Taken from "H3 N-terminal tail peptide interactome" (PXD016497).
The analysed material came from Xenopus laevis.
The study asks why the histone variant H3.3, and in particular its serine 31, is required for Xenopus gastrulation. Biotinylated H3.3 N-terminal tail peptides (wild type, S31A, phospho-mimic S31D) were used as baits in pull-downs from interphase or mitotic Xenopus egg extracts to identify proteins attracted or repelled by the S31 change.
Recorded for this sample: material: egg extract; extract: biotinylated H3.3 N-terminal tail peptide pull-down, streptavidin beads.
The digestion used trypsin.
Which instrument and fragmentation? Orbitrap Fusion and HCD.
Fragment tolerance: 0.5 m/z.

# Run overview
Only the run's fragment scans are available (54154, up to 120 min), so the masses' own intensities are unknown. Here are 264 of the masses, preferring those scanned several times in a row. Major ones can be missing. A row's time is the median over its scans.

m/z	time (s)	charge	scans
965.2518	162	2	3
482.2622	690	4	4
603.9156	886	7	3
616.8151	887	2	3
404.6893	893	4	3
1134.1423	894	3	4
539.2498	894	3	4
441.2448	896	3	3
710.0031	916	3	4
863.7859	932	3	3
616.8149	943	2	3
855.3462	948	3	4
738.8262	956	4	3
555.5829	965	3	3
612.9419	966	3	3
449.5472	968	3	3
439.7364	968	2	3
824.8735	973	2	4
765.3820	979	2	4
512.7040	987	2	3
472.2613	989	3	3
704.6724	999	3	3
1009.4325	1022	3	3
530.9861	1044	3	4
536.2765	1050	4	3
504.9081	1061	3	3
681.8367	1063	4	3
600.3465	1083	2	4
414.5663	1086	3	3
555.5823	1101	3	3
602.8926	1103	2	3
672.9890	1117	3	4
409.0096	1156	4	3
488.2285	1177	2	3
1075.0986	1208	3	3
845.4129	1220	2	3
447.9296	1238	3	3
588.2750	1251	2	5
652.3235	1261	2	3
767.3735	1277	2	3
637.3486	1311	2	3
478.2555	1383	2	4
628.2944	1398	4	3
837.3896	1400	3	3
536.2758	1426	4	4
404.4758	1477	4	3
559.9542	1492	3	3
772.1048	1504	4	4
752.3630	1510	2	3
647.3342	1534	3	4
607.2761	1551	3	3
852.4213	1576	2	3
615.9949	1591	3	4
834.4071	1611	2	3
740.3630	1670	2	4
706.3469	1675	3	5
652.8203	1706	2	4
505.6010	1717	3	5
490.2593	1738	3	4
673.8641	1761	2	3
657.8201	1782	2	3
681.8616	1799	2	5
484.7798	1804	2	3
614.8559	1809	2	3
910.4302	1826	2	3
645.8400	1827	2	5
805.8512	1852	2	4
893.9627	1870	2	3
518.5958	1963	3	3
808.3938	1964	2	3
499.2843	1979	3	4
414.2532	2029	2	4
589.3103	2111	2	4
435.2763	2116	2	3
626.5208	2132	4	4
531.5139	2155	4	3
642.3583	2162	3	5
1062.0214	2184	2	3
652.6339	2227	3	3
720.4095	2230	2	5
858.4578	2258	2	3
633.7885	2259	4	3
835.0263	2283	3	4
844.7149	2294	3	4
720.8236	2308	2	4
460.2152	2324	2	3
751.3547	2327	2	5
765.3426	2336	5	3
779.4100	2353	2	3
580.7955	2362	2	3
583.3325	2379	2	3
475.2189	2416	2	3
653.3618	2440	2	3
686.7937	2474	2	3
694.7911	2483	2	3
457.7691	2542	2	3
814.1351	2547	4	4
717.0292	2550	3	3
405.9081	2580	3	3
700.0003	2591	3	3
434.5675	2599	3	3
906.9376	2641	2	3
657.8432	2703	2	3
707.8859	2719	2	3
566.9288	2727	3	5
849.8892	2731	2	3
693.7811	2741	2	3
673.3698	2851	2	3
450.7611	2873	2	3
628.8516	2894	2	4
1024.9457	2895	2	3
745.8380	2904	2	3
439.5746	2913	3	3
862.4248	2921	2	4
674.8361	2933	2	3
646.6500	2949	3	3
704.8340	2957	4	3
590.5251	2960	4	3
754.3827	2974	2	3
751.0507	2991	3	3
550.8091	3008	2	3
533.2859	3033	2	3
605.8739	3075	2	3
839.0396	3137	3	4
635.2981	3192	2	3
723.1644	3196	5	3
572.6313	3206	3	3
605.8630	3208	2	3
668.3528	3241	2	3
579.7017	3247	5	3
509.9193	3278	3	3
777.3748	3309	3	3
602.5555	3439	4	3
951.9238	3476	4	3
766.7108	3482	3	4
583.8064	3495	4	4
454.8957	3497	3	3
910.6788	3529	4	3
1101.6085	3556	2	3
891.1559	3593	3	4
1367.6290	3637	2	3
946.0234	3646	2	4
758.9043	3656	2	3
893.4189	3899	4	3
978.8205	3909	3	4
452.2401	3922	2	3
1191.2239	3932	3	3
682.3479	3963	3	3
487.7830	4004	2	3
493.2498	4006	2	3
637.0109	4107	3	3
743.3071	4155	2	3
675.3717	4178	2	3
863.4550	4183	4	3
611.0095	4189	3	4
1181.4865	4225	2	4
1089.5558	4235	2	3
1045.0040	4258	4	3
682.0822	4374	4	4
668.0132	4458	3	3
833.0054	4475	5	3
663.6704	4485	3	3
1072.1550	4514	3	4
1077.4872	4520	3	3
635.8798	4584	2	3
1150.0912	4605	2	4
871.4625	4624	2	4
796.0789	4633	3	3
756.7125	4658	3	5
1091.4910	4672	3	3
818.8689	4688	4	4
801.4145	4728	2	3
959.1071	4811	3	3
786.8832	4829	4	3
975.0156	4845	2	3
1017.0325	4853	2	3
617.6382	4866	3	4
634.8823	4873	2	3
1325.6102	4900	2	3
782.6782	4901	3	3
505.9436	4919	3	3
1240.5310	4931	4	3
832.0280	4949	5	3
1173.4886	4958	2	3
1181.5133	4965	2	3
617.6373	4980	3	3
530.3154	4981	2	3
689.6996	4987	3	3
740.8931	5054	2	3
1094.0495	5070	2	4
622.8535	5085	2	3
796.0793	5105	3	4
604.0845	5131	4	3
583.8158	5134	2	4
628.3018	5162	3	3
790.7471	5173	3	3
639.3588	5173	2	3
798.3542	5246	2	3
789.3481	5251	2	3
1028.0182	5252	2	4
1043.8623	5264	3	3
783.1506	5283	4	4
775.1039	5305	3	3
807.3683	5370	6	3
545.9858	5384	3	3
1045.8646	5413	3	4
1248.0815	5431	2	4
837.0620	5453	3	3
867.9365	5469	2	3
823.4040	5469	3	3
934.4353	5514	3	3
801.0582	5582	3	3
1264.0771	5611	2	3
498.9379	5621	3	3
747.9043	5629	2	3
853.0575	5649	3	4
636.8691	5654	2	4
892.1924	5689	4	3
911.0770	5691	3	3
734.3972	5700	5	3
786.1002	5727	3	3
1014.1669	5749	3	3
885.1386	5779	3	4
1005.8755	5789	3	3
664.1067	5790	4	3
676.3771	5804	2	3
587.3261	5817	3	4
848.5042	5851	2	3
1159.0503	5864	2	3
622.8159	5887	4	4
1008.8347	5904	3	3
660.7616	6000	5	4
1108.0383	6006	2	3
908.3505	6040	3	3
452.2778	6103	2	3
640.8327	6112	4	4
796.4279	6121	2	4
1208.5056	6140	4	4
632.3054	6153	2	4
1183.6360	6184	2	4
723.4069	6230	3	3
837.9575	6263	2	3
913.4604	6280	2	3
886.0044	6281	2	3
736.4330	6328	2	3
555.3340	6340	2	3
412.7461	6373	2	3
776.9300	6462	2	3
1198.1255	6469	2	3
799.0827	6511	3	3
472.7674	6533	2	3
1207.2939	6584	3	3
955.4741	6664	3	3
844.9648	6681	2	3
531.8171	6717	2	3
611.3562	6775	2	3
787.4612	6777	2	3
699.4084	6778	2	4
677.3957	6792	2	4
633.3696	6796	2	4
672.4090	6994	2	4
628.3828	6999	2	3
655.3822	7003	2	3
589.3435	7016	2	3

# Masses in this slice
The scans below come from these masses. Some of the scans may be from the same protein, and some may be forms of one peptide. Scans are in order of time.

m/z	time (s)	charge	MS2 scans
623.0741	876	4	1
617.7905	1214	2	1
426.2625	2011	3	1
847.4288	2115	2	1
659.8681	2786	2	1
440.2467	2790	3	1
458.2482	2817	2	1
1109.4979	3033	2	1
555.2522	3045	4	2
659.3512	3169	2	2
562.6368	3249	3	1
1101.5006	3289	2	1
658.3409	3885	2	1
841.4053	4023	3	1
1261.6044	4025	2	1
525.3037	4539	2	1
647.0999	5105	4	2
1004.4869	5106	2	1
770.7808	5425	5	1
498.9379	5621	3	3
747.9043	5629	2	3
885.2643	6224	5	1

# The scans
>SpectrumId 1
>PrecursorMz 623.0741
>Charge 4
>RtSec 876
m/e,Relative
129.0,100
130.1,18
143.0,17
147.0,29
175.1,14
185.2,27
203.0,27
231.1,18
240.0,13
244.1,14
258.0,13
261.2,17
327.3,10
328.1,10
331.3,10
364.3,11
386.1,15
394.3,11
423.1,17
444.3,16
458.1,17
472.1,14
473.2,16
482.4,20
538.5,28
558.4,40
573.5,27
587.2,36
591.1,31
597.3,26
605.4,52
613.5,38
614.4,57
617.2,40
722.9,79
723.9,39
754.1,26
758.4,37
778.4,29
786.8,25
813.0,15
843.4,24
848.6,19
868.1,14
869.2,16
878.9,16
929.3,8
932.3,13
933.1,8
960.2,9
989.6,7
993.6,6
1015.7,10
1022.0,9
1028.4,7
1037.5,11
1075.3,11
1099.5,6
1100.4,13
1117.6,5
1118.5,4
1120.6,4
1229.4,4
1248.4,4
Likeliest peptide: unassigned

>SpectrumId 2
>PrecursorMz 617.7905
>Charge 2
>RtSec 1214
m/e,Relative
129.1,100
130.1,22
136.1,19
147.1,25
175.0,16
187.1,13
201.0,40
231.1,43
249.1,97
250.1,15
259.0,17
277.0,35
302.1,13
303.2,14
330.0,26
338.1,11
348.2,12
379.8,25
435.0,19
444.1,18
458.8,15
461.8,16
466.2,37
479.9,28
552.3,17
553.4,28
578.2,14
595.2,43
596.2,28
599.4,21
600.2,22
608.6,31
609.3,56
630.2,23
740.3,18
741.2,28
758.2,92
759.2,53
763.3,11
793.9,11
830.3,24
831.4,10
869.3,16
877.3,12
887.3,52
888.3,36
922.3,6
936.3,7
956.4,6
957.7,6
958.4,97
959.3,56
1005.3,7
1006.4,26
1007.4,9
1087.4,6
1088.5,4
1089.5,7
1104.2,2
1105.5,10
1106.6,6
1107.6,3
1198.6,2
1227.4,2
Likeliest peptide: EFAEYEYRK (prob. 0.99)
Peak assignments: y1-H2O 129.1, imm(Y) 136.1, y1 147.1, a2 249.1, b2-H2O 259.0, b2 277.0, y2 303.2, b3-H2O 330.0, b3 348.2, y5 2+ 379.8, y6 2+ 444.1, y3 466.2, y7 2+ 479.9, y8 2+ 553.4, y4-NH3 578.2, y4 595.2, prec-H2O 2+ 608.6, y5-H2O 740.3, a6 or y5-NH3 741.2, y5 758.2, y5 13C 759.2, y6-H2O 869.3, y6 887.3, y6 13C 888.3, y7 958.4, y7 13C 959.3, y8-H2O 1087.4, y8-H2O 13C 1088.5, y8 1105.5, y8 13C 1106.6

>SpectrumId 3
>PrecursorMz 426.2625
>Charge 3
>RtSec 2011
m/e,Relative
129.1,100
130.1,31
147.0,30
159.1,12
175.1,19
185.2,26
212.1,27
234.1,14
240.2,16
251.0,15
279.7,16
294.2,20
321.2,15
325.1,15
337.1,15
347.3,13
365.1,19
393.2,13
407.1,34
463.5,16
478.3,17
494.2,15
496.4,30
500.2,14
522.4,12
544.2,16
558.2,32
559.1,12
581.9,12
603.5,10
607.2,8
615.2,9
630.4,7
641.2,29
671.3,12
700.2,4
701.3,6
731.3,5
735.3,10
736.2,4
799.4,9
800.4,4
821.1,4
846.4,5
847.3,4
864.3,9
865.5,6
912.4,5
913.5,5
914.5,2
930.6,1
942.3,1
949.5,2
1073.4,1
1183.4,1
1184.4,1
Likeliest peptide: AGVHIKLPNLSK (prob. 0.99)
Peak assignments: b2 or y1-H2O 129.1, y1 147.0, y2 234.1, y5 2+ 279.7, a4 337.1, y3 347.3, b4 365.1, b5 478.3, b10 2+ 522.4, y5 558.2, y5 13C 559.1, y11 2+ 603.5, y6 671.3, b7-H2O 701.3, y7 799.4, y7 13C 800.4, b9 930.6

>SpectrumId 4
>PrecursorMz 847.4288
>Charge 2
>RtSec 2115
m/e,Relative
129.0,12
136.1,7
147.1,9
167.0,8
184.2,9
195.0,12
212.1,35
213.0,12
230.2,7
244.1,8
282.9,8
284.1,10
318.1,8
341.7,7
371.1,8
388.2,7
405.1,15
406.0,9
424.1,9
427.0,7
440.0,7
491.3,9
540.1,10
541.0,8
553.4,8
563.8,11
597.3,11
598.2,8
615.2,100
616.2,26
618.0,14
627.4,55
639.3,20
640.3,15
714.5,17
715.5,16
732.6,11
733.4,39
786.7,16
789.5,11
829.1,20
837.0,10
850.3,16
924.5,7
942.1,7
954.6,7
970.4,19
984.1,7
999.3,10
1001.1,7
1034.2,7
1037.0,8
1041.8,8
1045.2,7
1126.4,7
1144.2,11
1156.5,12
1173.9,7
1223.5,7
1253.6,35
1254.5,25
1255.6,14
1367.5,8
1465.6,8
Likeliest peptide: ASAPNPDAGQAVPLSNGK (prob. 0.99)
Peak assignments: y1-H2O 129.0, y1 147.1, b3-H2O 212.1, b3 230.2, y3 318.1, y4-NH3 388.2, y4 405.1, b5-NH3 424.1, y6-H2O 597.3, y6 615.2, y6 13C 616.2, y13 2+ 627.4, y7 714.5, y10 970.4, y12 1156.5, y13 1253.6, y13 13C 1254.5, y14 1367.5

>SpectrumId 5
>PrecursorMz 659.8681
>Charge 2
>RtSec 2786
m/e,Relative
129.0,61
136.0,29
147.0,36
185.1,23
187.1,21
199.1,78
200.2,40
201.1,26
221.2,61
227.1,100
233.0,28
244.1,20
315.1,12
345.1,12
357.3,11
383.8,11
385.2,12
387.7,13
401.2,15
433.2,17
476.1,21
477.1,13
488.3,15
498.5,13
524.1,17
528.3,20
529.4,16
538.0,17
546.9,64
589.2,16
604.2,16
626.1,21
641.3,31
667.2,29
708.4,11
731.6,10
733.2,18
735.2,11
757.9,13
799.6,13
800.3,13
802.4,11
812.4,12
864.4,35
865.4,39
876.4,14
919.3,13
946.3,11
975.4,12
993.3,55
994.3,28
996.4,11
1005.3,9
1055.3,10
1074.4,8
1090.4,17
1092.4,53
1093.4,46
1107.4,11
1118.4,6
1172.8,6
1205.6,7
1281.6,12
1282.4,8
Likeliest peptide: LLVEMEKSLEK (prob. 0.99)
Peak assignments: y1-H2O 129.0, y1 147.0, a2 199.1, b2 227.1, y4 476.1, y9 2+ 546.9, y5 604.2, y6 733.2, y7 864.4, y8-H2O 975.4, y8 993.3, y8 13C 994.3, y9-H2O 1074.4, y9 1092.4, y9 13C 1093.4, y10 1205.6

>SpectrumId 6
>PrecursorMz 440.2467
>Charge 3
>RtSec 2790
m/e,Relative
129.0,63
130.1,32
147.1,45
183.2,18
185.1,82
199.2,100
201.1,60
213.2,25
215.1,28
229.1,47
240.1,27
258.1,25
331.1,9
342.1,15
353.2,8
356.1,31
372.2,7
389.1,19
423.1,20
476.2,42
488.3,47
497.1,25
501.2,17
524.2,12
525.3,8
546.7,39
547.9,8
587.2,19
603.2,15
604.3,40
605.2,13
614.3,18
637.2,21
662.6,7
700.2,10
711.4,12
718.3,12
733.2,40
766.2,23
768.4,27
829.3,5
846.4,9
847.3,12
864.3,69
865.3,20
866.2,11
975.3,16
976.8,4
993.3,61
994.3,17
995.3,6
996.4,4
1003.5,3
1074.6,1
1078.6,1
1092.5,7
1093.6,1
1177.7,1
Same neutral mass as scan 5, at another charge and at about the same time. Recurring here: scan 5's y1, y4, y5, y6, y7, y8, y9 and y9 2+.
Likeliest peptide: LLVEMEKSLEK (prob. 0.99)
Peak assignments: y1-H2O 129.0, y1 147.1, a2 199.2, y2-H2O 258.1, y3-NH3 372.2, y3 389.1, y4 476.2, y8 2+ 497.1, y9 2+ 546.7, b10 2+ or y5-NH3 587.2, y10 2+ 603.2, y5 604.3, y5 13C 605.2, y6 733.2, y7-NH3 847.3, y7 864.3, y7 13C 865.3, y8 993.3, y8 13C 994.3, y9 1092.5, y9 13C 1093.6

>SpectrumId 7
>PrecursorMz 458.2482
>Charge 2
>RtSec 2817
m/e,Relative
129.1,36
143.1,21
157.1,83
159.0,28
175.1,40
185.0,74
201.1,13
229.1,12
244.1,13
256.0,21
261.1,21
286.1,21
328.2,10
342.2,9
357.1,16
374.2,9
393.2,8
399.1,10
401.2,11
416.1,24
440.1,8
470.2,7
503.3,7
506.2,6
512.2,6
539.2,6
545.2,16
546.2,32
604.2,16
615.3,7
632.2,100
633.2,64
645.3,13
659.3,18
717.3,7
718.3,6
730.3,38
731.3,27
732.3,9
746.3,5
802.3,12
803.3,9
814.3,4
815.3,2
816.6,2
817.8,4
Likeliest peptide: [+42.0106]-AAVSELQR (prob. 0.95)
Peak assignments: a2 or y1-H2O 157.1, y1 175.1, b2 185.0, a3 256.0, y2-NH3 286.1, y3-NH3 399.1, y3 416.1, y4 545.2, y5-NH3 615.3, y5 632.2, y6 731.3, y6 13C 732.3, y7 802.3

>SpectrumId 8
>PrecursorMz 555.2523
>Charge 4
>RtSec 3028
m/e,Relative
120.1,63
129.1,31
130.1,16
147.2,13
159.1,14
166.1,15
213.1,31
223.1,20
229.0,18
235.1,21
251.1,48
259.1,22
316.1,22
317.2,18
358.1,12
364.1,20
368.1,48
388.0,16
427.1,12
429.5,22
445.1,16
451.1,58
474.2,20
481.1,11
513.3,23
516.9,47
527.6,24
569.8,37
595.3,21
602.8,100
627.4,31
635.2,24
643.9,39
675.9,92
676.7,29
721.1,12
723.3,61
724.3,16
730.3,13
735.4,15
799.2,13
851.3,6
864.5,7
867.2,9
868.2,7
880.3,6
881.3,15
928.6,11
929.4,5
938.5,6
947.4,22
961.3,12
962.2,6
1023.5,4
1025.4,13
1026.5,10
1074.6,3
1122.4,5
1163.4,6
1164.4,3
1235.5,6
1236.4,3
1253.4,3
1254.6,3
Likeliest peptide: FSVEEEFPDLSAHNNHM[+15.9949]AK (prob. 0.99)
Peak assignments: imm(F) 120.1, y1-H2O 129.1, y1 147.2, b2 235.1, b3-H2O 316.1, b4-H2O or y12-H2O 3+ 445.1, y12 3+ 451.1, y9 2+ 513.3, y10 2+ 569.8, y11 2+ 627.4, y12 2+ 675.9, b6 721.1, y6 730.3, y7 867.2, y8 938.5, b8-H2O 947.4, y9 1025.4, y9 13C 1026.5, y11-H2O 1235.5, y11-H2O 13C 1236.4, y11 1253.4

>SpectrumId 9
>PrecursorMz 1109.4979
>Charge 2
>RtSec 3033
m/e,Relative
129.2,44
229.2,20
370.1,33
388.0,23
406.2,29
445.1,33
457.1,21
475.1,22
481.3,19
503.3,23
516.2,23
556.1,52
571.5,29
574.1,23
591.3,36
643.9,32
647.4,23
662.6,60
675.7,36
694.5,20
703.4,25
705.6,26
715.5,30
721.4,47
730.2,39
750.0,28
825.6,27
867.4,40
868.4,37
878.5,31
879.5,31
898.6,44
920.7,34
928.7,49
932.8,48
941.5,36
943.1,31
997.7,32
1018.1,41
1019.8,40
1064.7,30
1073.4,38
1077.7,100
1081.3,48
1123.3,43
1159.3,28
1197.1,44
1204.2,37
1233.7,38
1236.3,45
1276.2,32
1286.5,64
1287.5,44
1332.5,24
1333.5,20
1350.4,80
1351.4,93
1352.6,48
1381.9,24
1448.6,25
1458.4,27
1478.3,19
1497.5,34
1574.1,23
The same neutral mass as scan 8, in a different charge state and at about the same time. Shared peaks include scan 8's b6, y6, y7 and y12 2+.
Likeliest peptide: FSVEEEFPDLSAHNNHM[+15.9949]AK (prob. 0.90)
Peak assignments: y1-H2O 129.2, b4-H2O 445.1, b5-H2O 574.1, y12 2+ 675.7, b6-H2O 703.4, b6 721.4, y6 730.2, y7 867.4, y15 2+ 878.5, y16 2+ 943.1, y12-H2O 1332.5, y12 1350.4, b12 1351.4, b12 13C 1352.6, y13 1497.5

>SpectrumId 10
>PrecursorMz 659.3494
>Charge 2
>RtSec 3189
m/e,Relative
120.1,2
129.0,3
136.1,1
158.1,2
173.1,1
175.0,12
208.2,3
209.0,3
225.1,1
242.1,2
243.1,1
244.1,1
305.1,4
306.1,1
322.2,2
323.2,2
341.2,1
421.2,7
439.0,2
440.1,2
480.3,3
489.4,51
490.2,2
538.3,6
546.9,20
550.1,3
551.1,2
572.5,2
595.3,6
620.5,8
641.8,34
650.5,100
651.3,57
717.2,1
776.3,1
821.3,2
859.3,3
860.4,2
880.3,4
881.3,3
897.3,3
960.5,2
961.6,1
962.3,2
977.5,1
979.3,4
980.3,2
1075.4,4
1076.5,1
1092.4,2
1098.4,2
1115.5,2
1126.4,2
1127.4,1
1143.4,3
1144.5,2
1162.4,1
Likeliest peptide: none found

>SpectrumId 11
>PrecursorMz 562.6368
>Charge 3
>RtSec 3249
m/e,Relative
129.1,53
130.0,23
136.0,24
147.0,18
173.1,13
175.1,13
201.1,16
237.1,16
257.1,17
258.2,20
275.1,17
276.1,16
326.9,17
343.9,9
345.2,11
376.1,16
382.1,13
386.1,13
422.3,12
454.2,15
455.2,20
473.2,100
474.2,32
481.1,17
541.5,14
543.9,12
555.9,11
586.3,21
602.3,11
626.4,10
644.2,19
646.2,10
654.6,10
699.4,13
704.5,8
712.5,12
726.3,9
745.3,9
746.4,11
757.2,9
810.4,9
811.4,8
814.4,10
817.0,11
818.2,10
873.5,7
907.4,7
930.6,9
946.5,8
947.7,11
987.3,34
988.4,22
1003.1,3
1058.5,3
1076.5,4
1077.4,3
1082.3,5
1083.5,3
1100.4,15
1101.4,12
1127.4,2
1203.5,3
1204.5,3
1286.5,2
Likeliest peptide: LEKGESIDDLIPTQK (prob. 0.99)
Peak assignments: y1-H2O 129.1, y1 147.0, y4 2+ 237.1, y2-H2O 257.1, y2 275.1, y3 376.1, y4-H2O 455.2, y4 473.2, y4 13C 474.2, y5 586.3, b6 644.2, y6 699.4, b7 757.2, y7 814.4, b9 987.3, b9 13C 988.4, b10 1100.4, b10 13C 1101.4

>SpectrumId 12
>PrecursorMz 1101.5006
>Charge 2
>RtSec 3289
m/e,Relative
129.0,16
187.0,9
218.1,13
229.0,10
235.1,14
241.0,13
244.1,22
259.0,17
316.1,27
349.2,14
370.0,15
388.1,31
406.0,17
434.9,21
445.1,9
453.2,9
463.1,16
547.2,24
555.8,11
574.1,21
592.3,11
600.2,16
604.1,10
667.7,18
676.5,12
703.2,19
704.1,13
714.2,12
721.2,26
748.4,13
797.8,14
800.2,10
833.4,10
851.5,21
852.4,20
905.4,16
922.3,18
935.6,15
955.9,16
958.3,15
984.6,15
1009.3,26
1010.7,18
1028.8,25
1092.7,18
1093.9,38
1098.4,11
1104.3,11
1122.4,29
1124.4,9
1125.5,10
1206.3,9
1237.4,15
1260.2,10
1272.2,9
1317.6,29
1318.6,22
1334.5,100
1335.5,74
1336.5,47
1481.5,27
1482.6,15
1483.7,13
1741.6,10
Compared with scan 8, the neutral mass is about 15.99 Da lighter. Shared peaks include scan 8's b2 and b6. Shifted by that mass, divided by the ion's charge: that scan's y6 to 714.2, y8 to 922.3, y9 to 1009.3, y11 to 1237.4, y12 2+ to 667.7.
Likeliest peptide: FSVEEEFPDLSAHNNHMAK (prob. 0.99)
Peak assignments: y1-H2O 129.0, y2 218.1, b2 235.1, b3-H2O 316.1, y3 349.2, b4-H2O 445.1, b4 463.1, b5-H2O 574.1, b5 592.3, y5 600.2, y12 2+ 667.7, b6-H2O 703.2, y6 714.2, b6 721.2, y7-H2O 833.4, y8-NH3 905.4, y8 922.3, y17 2+ 984.6, y9 1009.3, prec-H2O 2+ 1092.7, y10 1122.4, y11 1237.4, y12 1334.5, y12 13C 1335.5, y13 1481.5, y13 13C 1482.6

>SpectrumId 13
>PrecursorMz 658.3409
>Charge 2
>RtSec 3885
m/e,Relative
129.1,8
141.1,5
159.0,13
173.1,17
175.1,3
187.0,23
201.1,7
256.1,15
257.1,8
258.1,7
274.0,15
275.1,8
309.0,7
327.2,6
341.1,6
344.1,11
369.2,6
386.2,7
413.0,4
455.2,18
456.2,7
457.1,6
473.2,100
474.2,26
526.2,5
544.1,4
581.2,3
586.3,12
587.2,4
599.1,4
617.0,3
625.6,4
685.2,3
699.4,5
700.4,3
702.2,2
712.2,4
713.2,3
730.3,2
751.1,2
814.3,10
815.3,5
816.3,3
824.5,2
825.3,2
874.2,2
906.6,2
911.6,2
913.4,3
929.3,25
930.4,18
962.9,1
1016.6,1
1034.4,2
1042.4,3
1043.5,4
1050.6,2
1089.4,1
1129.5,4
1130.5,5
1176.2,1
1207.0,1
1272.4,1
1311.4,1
Compared with scan 11, this peptide measures about 370.22 Da lighter. Shared peaks include that scan's y2, y4, y5, y6 and y7. Shifted by that mass: scan 11's b6 to 274.0 (b3 here), b9 to 617.0 (b6 here), b10 to 730.3 (b7 here).
Likeliest peptide: GESIDDLIPTQK (prob. 0.99)
Peak assignments: a2 159.0, b2 187.0, b3-H2O 256.1, b3 274.0, y2 275.1, b4-H2O 369.2, y4-H2O 455.2, y4 473.2, y4 13C 474.2, y5 586.3, y5 13C 587.2, b6-H2O 599.1, b6 617.0, y6 699.4, b7-H2O 712.2, b7 730.3, y7 814.3, y7 13C 815.3, b8-H2O 825.3, y8 929.3, y8 13C 930.4, y9 1042.4, y10 1129.5

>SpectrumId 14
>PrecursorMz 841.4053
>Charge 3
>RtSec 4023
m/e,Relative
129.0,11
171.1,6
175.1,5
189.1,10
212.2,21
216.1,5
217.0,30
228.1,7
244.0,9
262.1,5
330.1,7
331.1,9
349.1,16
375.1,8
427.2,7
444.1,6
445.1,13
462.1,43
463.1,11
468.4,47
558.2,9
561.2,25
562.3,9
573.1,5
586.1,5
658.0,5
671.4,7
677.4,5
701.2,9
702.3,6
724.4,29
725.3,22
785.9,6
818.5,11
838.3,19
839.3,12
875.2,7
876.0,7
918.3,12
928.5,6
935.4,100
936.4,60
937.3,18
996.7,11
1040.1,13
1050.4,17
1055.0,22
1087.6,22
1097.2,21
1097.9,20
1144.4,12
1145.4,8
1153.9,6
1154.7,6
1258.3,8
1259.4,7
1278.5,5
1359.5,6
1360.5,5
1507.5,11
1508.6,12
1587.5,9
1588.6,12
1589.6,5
Likeliest peptide: TDLNSENLKGGDDLDPNYVLSSR (prob. 0.99)
Peak assignments: a2 189.1, b2 217.0, y2-H2O 244.0, y2 262.1, b3 330.1, y3-H2O 331.1, y3 349.1, b4-NH3 427.2, y4-NH3 445.1, y4 462.1, y4 13C 463.1, y8 2+ 468.4, y5 561.2, y5 13C 562.3, b13-H2O 2+ 671.4, y6 724.4, y15 2+ 818.5, y7 838.3, y7 13C 839.3, y8-NH3 918.3, y8 935.4, y8 13C 936.4, y18 2+ 996.7, y19 2+ 1040.1, y9 1050.4, b20 2+ 1087.6, y20 2+ 1097.2, y21-H2O 2+ 1144.4, y11 1278.5, b13 1359.5, b13 13C 1360.5, y14 1507.5, y14 13C 1508.6, b15 1587.5

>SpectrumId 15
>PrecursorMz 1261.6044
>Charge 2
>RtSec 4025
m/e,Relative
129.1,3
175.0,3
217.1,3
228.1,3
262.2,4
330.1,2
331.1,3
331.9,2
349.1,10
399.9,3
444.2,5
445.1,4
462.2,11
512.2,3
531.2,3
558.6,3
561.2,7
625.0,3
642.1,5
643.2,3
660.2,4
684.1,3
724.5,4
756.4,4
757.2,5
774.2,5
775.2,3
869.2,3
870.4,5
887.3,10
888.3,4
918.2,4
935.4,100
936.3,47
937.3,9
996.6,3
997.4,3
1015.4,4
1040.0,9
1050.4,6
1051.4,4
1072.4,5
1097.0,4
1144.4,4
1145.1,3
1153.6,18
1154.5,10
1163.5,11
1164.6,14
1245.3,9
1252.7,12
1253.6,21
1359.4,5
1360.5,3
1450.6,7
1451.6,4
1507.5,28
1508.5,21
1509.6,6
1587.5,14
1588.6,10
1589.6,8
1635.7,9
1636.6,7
The same neutral mass as scan 14, in a different charge state and at about the same time. Recurring here: scan 14's y4, y5, y8, y9, y14, y18 2+, y19 2+ and y20 2+.
Likeliest peptide: TDLNSENLKGGDDLDPNYVLSSR (prob. 0.99)
Peak assignments: y1 175.0, b2 217.1, y2 262.2, b3 330.1, y3-H2O 331.1, y3 349.1, y4 462.2, b5 531.2, y5 561.2, b6-H2O 642.1, b6 660.2, b7-NH3 757.2, b7 774.2, b8-H2O 869.2, b8-NH3 870.4, b8 887.3, b8 13C 888.3, y8 935.4, y8 13C 936.3, y18 2+ 996.6, b9 1015.4, y19 2+ 1040.0, y9 1050.4, y9 13C 1051.4, b10 1072.4, y20 2+ 1097.0, y21-H2O 2+ 1144.4, y21 2+ 1153.6, y10 1163.5, prec-H2O 2+ 1252.7, b13 1359.4, b13 13C 1360.5, y13 1450.6, y13 13C 1451.6, y14 1507.5, y14 13C 1508.5, b15 1587.5, b15 13C 1588.6, y15 1635.7, y15 13C 1636.6

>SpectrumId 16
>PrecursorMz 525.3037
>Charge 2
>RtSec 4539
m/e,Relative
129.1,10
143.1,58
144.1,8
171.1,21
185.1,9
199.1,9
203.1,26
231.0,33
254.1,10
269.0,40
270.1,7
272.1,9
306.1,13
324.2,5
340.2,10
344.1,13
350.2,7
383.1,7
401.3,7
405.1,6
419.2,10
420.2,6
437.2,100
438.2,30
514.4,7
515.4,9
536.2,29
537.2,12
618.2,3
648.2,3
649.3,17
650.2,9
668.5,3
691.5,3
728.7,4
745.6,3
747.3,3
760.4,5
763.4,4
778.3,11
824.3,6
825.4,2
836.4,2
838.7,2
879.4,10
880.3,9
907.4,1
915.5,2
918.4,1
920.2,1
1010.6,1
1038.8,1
Likeliest peptide: GITELVPAHL (prob. 0.99)
Peak assignments: a2 143.1, b2 171.1, b3-H2O 254.1, y2 269.0, b3 272.1, y3 340.2, b4-H2O 383.1, b4 401.3, y4-H2O 419.2, y4 437.2, y4 13C 438.2, b5 514.4, y5 536.2, y5 13C 537.2, y6 649.3, y6 13C 650.2, y7-H2O 760.4, b8-H2O 763.4, y7 778.3, y8 879.4, b9 918.4

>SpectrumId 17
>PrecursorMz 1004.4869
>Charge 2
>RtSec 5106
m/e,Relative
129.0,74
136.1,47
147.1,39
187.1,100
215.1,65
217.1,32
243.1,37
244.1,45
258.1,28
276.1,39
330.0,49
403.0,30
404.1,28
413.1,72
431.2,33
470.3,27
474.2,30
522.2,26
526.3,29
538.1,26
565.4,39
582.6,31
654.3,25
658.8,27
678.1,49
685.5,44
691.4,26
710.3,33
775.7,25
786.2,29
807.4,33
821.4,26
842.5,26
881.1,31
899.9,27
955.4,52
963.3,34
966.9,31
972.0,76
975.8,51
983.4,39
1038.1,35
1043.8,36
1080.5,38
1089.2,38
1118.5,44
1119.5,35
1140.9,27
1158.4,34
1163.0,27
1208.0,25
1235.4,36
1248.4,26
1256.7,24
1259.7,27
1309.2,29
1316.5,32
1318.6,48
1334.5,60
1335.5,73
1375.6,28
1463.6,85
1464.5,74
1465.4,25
Likeliest peptide: TLSEIESEYNYGFVVEK picked at isotope +1 (prob. 0.99)
Peak assignments: y1-H2O 129.0, imm(Y) 136.1, y1 147.1, a2 187.1, b2 215.1, y2-H2O 258.1, y2 276.1, b4-H2O 413.1, b4 431.2, y4 474.2, b5-H2O 526.3, y11-H2O 2+ 658.8, y8 955.4, y9 1118.5, y9 13C 1119.5, y11 1334.5, y12 1463.6, y12 13C 1464.5

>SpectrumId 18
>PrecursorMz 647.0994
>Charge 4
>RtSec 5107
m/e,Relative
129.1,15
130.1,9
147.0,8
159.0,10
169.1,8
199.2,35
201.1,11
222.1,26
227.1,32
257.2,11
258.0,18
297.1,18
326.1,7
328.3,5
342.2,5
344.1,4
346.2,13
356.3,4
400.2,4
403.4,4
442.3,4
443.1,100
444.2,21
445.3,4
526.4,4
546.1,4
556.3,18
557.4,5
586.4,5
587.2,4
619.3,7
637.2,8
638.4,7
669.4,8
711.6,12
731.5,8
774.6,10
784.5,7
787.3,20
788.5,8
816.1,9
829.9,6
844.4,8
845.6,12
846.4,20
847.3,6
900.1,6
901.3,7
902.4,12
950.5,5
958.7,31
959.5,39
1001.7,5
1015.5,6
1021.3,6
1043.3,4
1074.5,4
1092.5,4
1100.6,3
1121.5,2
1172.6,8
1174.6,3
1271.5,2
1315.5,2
Likeliest peptide: LLVEMEKSLEKGESIDDLIPAQK (prob. 0.99)
Peak assignments: y1-H2O 129.1, y1 147.0, a2 199.2, y4 2+ 222.1, b2 227.1, y2-H2O 257.2, y2-NH3 258.0, b3 326.1, y3 346.2, y4 443.1, y4 13C 444.2, y5 556.3, y5 13C 557.4, b5 586.4, y6 669.4, y7 784.5, b14 2+ or y21 3+ 787.3, b15 2+ 844.4, a8 902.4, b17 2+ 959.5, y20-H2O 2+ 1121.5, b10 1172.6

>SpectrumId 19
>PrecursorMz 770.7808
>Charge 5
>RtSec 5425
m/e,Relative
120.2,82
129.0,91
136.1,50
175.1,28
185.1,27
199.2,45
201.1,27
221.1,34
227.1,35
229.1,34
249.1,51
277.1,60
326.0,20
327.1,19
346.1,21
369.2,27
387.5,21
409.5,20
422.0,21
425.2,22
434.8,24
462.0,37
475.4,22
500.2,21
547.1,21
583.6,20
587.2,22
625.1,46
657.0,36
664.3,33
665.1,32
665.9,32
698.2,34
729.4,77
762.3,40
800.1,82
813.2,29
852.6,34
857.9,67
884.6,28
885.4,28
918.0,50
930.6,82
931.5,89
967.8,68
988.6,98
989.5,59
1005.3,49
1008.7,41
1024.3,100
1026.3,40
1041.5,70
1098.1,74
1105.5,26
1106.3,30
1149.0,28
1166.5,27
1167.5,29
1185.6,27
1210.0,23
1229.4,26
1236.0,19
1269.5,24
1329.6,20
Likeliest peptide: FENAAAGNKPEVVEVTFADFDGVLYHVSNPNGDKAK (prob. 0.90)
Peak assignments: imm(F) 120.2, y1-H2O 129.0, imm(Y) 136.1, y2-NH3 201.1, a2 249.1, b2 277.1, y3 346.1, b4 462.0, y5-H2O 500.2, b6-NH3 587.2, b13 2+ 664.3, y7 729.4, y15 2+ 800.1, y9 930.6, y18 2+ 988.6, y19 2+ 1024.3, b29 3+ 1041.5, y11 1166.5, y12 1329.6

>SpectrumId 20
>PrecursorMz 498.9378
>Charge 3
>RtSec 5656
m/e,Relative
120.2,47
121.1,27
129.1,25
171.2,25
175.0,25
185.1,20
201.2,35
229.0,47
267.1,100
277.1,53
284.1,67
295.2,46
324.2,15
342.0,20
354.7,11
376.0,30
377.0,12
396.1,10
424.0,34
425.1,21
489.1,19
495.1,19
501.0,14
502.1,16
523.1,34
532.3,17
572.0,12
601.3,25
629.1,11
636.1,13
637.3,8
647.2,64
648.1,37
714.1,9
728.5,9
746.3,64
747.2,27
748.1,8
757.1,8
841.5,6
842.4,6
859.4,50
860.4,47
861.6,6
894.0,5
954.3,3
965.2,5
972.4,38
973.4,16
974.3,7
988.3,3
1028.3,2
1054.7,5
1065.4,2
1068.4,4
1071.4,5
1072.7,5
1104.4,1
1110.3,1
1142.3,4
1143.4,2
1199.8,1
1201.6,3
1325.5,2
Likeliest peptide: FFEVILVDTFHK (prob. 0.99)
Peak assignments: a2 or y4 2+ 267.1, b2-H2O 277.1, y2 284.1, y5 2+ 324.2, a3 396.1, b3 424.0, a4 495.1, b4 523.1, y4 532.3, y10 2+ 601.3, y5-H2O 629.1, y5 647.2, y6 746.3, y6 13C 747.2, y7 859.4, y8 972.4, y8 13C 973.4, y9 1071.4

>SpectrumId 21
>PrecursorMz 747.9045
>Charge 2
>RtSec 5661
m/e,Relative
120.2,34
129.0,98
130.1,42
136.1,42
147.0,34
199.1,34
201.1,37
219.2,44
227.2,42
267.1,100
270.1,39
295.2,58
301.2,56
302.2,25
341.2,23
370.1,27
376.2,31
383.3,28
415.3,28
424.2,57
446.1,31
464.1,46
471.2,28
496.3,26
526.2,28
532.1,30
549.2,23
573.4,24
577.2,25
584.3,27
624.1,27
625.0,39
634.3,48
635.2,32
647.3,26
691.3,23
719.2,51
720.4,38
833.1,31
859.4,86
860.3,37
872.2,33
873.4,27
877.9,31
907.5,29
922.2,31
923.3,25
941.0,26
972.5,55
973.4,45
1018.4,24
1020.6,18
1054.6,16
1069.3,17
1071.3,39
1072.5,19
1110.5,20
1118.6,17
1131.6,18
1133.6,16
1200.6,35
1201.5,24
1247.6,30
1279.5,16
Same neutral mass as scan 20, at another charge and at about the same time. Shared peaks include that scan's b3, y4, y5, y7 and y8.
Likeliest peptide: FFEVILVDTFHK (prob. 0.99)
Peak assignments: y1-H2O 129.0, y1 147.0, a2 267.1, b2 295.2, b3 424.2, y4 532.1, y5 647.3, y7 859.4, y7 13C 860.3, y8 972.5, y9-NH3 1054.6, y10 1200.6, y10 13C 1201.5

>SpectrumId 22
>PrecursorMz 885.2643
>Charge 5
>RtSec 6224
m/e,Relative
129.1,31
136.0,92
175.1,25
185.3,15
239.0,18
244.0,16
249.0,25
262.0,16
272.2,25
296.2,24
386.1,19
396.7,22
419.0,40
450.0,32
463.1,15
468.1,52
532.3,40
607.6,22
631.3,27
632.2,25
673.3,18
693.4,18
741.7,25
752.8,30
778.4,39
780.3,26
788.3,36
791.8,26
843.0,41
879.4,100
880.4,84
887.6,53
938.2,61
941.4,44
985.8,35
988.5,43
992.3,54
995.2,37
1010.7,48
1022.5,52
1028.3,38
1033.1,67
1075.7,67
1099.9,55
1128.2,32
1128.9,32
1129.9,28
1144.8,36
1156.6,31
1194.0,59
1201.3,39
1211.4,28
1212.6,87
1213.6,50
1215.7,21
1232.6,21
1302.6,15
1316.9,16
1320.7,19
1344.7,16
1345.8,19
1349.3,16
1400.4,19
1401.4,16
Likeliest peptide: ASHTAPQVLFSHREPPLELKDTDAAVGDNIGYITFVLFPR (prob. 0.90)
Peak assignments: imm(Y) 136.0, y1 175.1, y2 272.2, b3 296.2, b8 2+ 396.7, y3 419.0, b5 468.1, y4 532.3, y5 631.3, b7 693.4, y6 778.4, y7 879.4, b28 3+ 995.2, b29 3+ 1033.1, y21 2+ 1156.6, y10 1212.6, y10 13C 1213.6, b34 3+ 1215.7

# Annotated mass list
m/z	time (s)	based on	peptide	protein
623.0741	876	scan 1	not assigned	-
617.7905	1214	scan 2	EFAEYEYRK	lsm14a-b
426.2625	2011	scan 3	AGVHIKLPNLSK	ckb.L
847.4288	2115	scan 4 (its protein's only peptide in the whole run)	ASAPNPDAGQAVPLSNGK	mvb12a (rests on one peptide)
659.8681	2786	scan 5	LLVEMEKSLEK	ckb.L
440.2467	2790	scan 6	LLVEMEKSLEK	ckb.L
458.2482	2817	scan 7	[+42.0106]-AAVSELQR	qdpr.L
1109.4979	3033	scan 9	FSVEEEFPDLSAHNNHM[+15.9949]AK	a variant or close relative of ckb.L
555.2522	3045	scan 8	FSVEEEFPDLSAHNNHM[+15.9949]AK	a variant or close relative of ckb.L
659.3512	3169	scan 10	not assigned	-
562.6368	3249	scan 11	LEKGESIDDLIPTQK	a variant or close relative of ckb.L
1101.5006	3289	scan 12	FSVEEEFPDLSAHNNHMAK	a variant or close relative of ckb.L
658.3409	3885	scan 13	GESIDDLIPTQK	a variant or close relative of ckb.L
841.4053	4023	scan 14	TDLNSENLKGGDDLDPNYVLSSR	a variant or close relative of ckb.L
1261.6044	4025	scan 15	TDLNSENLKGGDDLDPNYVLSSR	a variant or close relative of ckb.L
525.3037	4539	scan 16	GITELVPAHL	qdpr.L
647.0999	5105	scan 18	LLVEMEKSLEKGESIDDLIPAQK	ckb.L
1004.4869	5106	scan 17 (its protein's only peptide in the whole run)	TLSEIESEYNYGFVVEK picked at isotope +1	mvb12a (rests on one peptide)
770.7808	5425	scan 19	FENAAAGNKPEVVEVTFADFDGVLYHVSNPNGDKAK	arpc2-b
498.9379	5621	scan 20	FFEVILVDTFHK	rpl15.L
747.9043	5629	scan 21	FFEVILVDTFHK	rpl15.L
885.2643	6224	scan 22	ASHTAPQVLFSHREPPLELKDTDAAVGDNIGYITFVLFPR	arpc2-b (or a close relative)

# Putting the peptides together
- Scans 3, 5, 6, 8, 9, 11, 12, 13, 14, 15 and 18: 7 peptides of creatine kinase (ckb.L, A0A974C888) or of its close relatives.
- Scans 4 and 17: 2 peptides of Multivesicular body subunit 12A (mvb12a, Q7ZYJ7). These scans cover residues 179-196 and 248-264 of its 275 residues.
- Scans 7 and 16: 2 peptides of Dihydropteridine reductase (qdpr.L, Q52KN0). These scans cover residues 2-9 and 232-241 of its 241 residues.
- Scans 19 and 22: 2 peptides of Actin-related protein 2/3 complex subunit 2-B (arpc2-b, Q6IRB1). These scans cover residues 19-54 and 191-230 of its 300 residues. 1 of the peptides could also come from a close relative.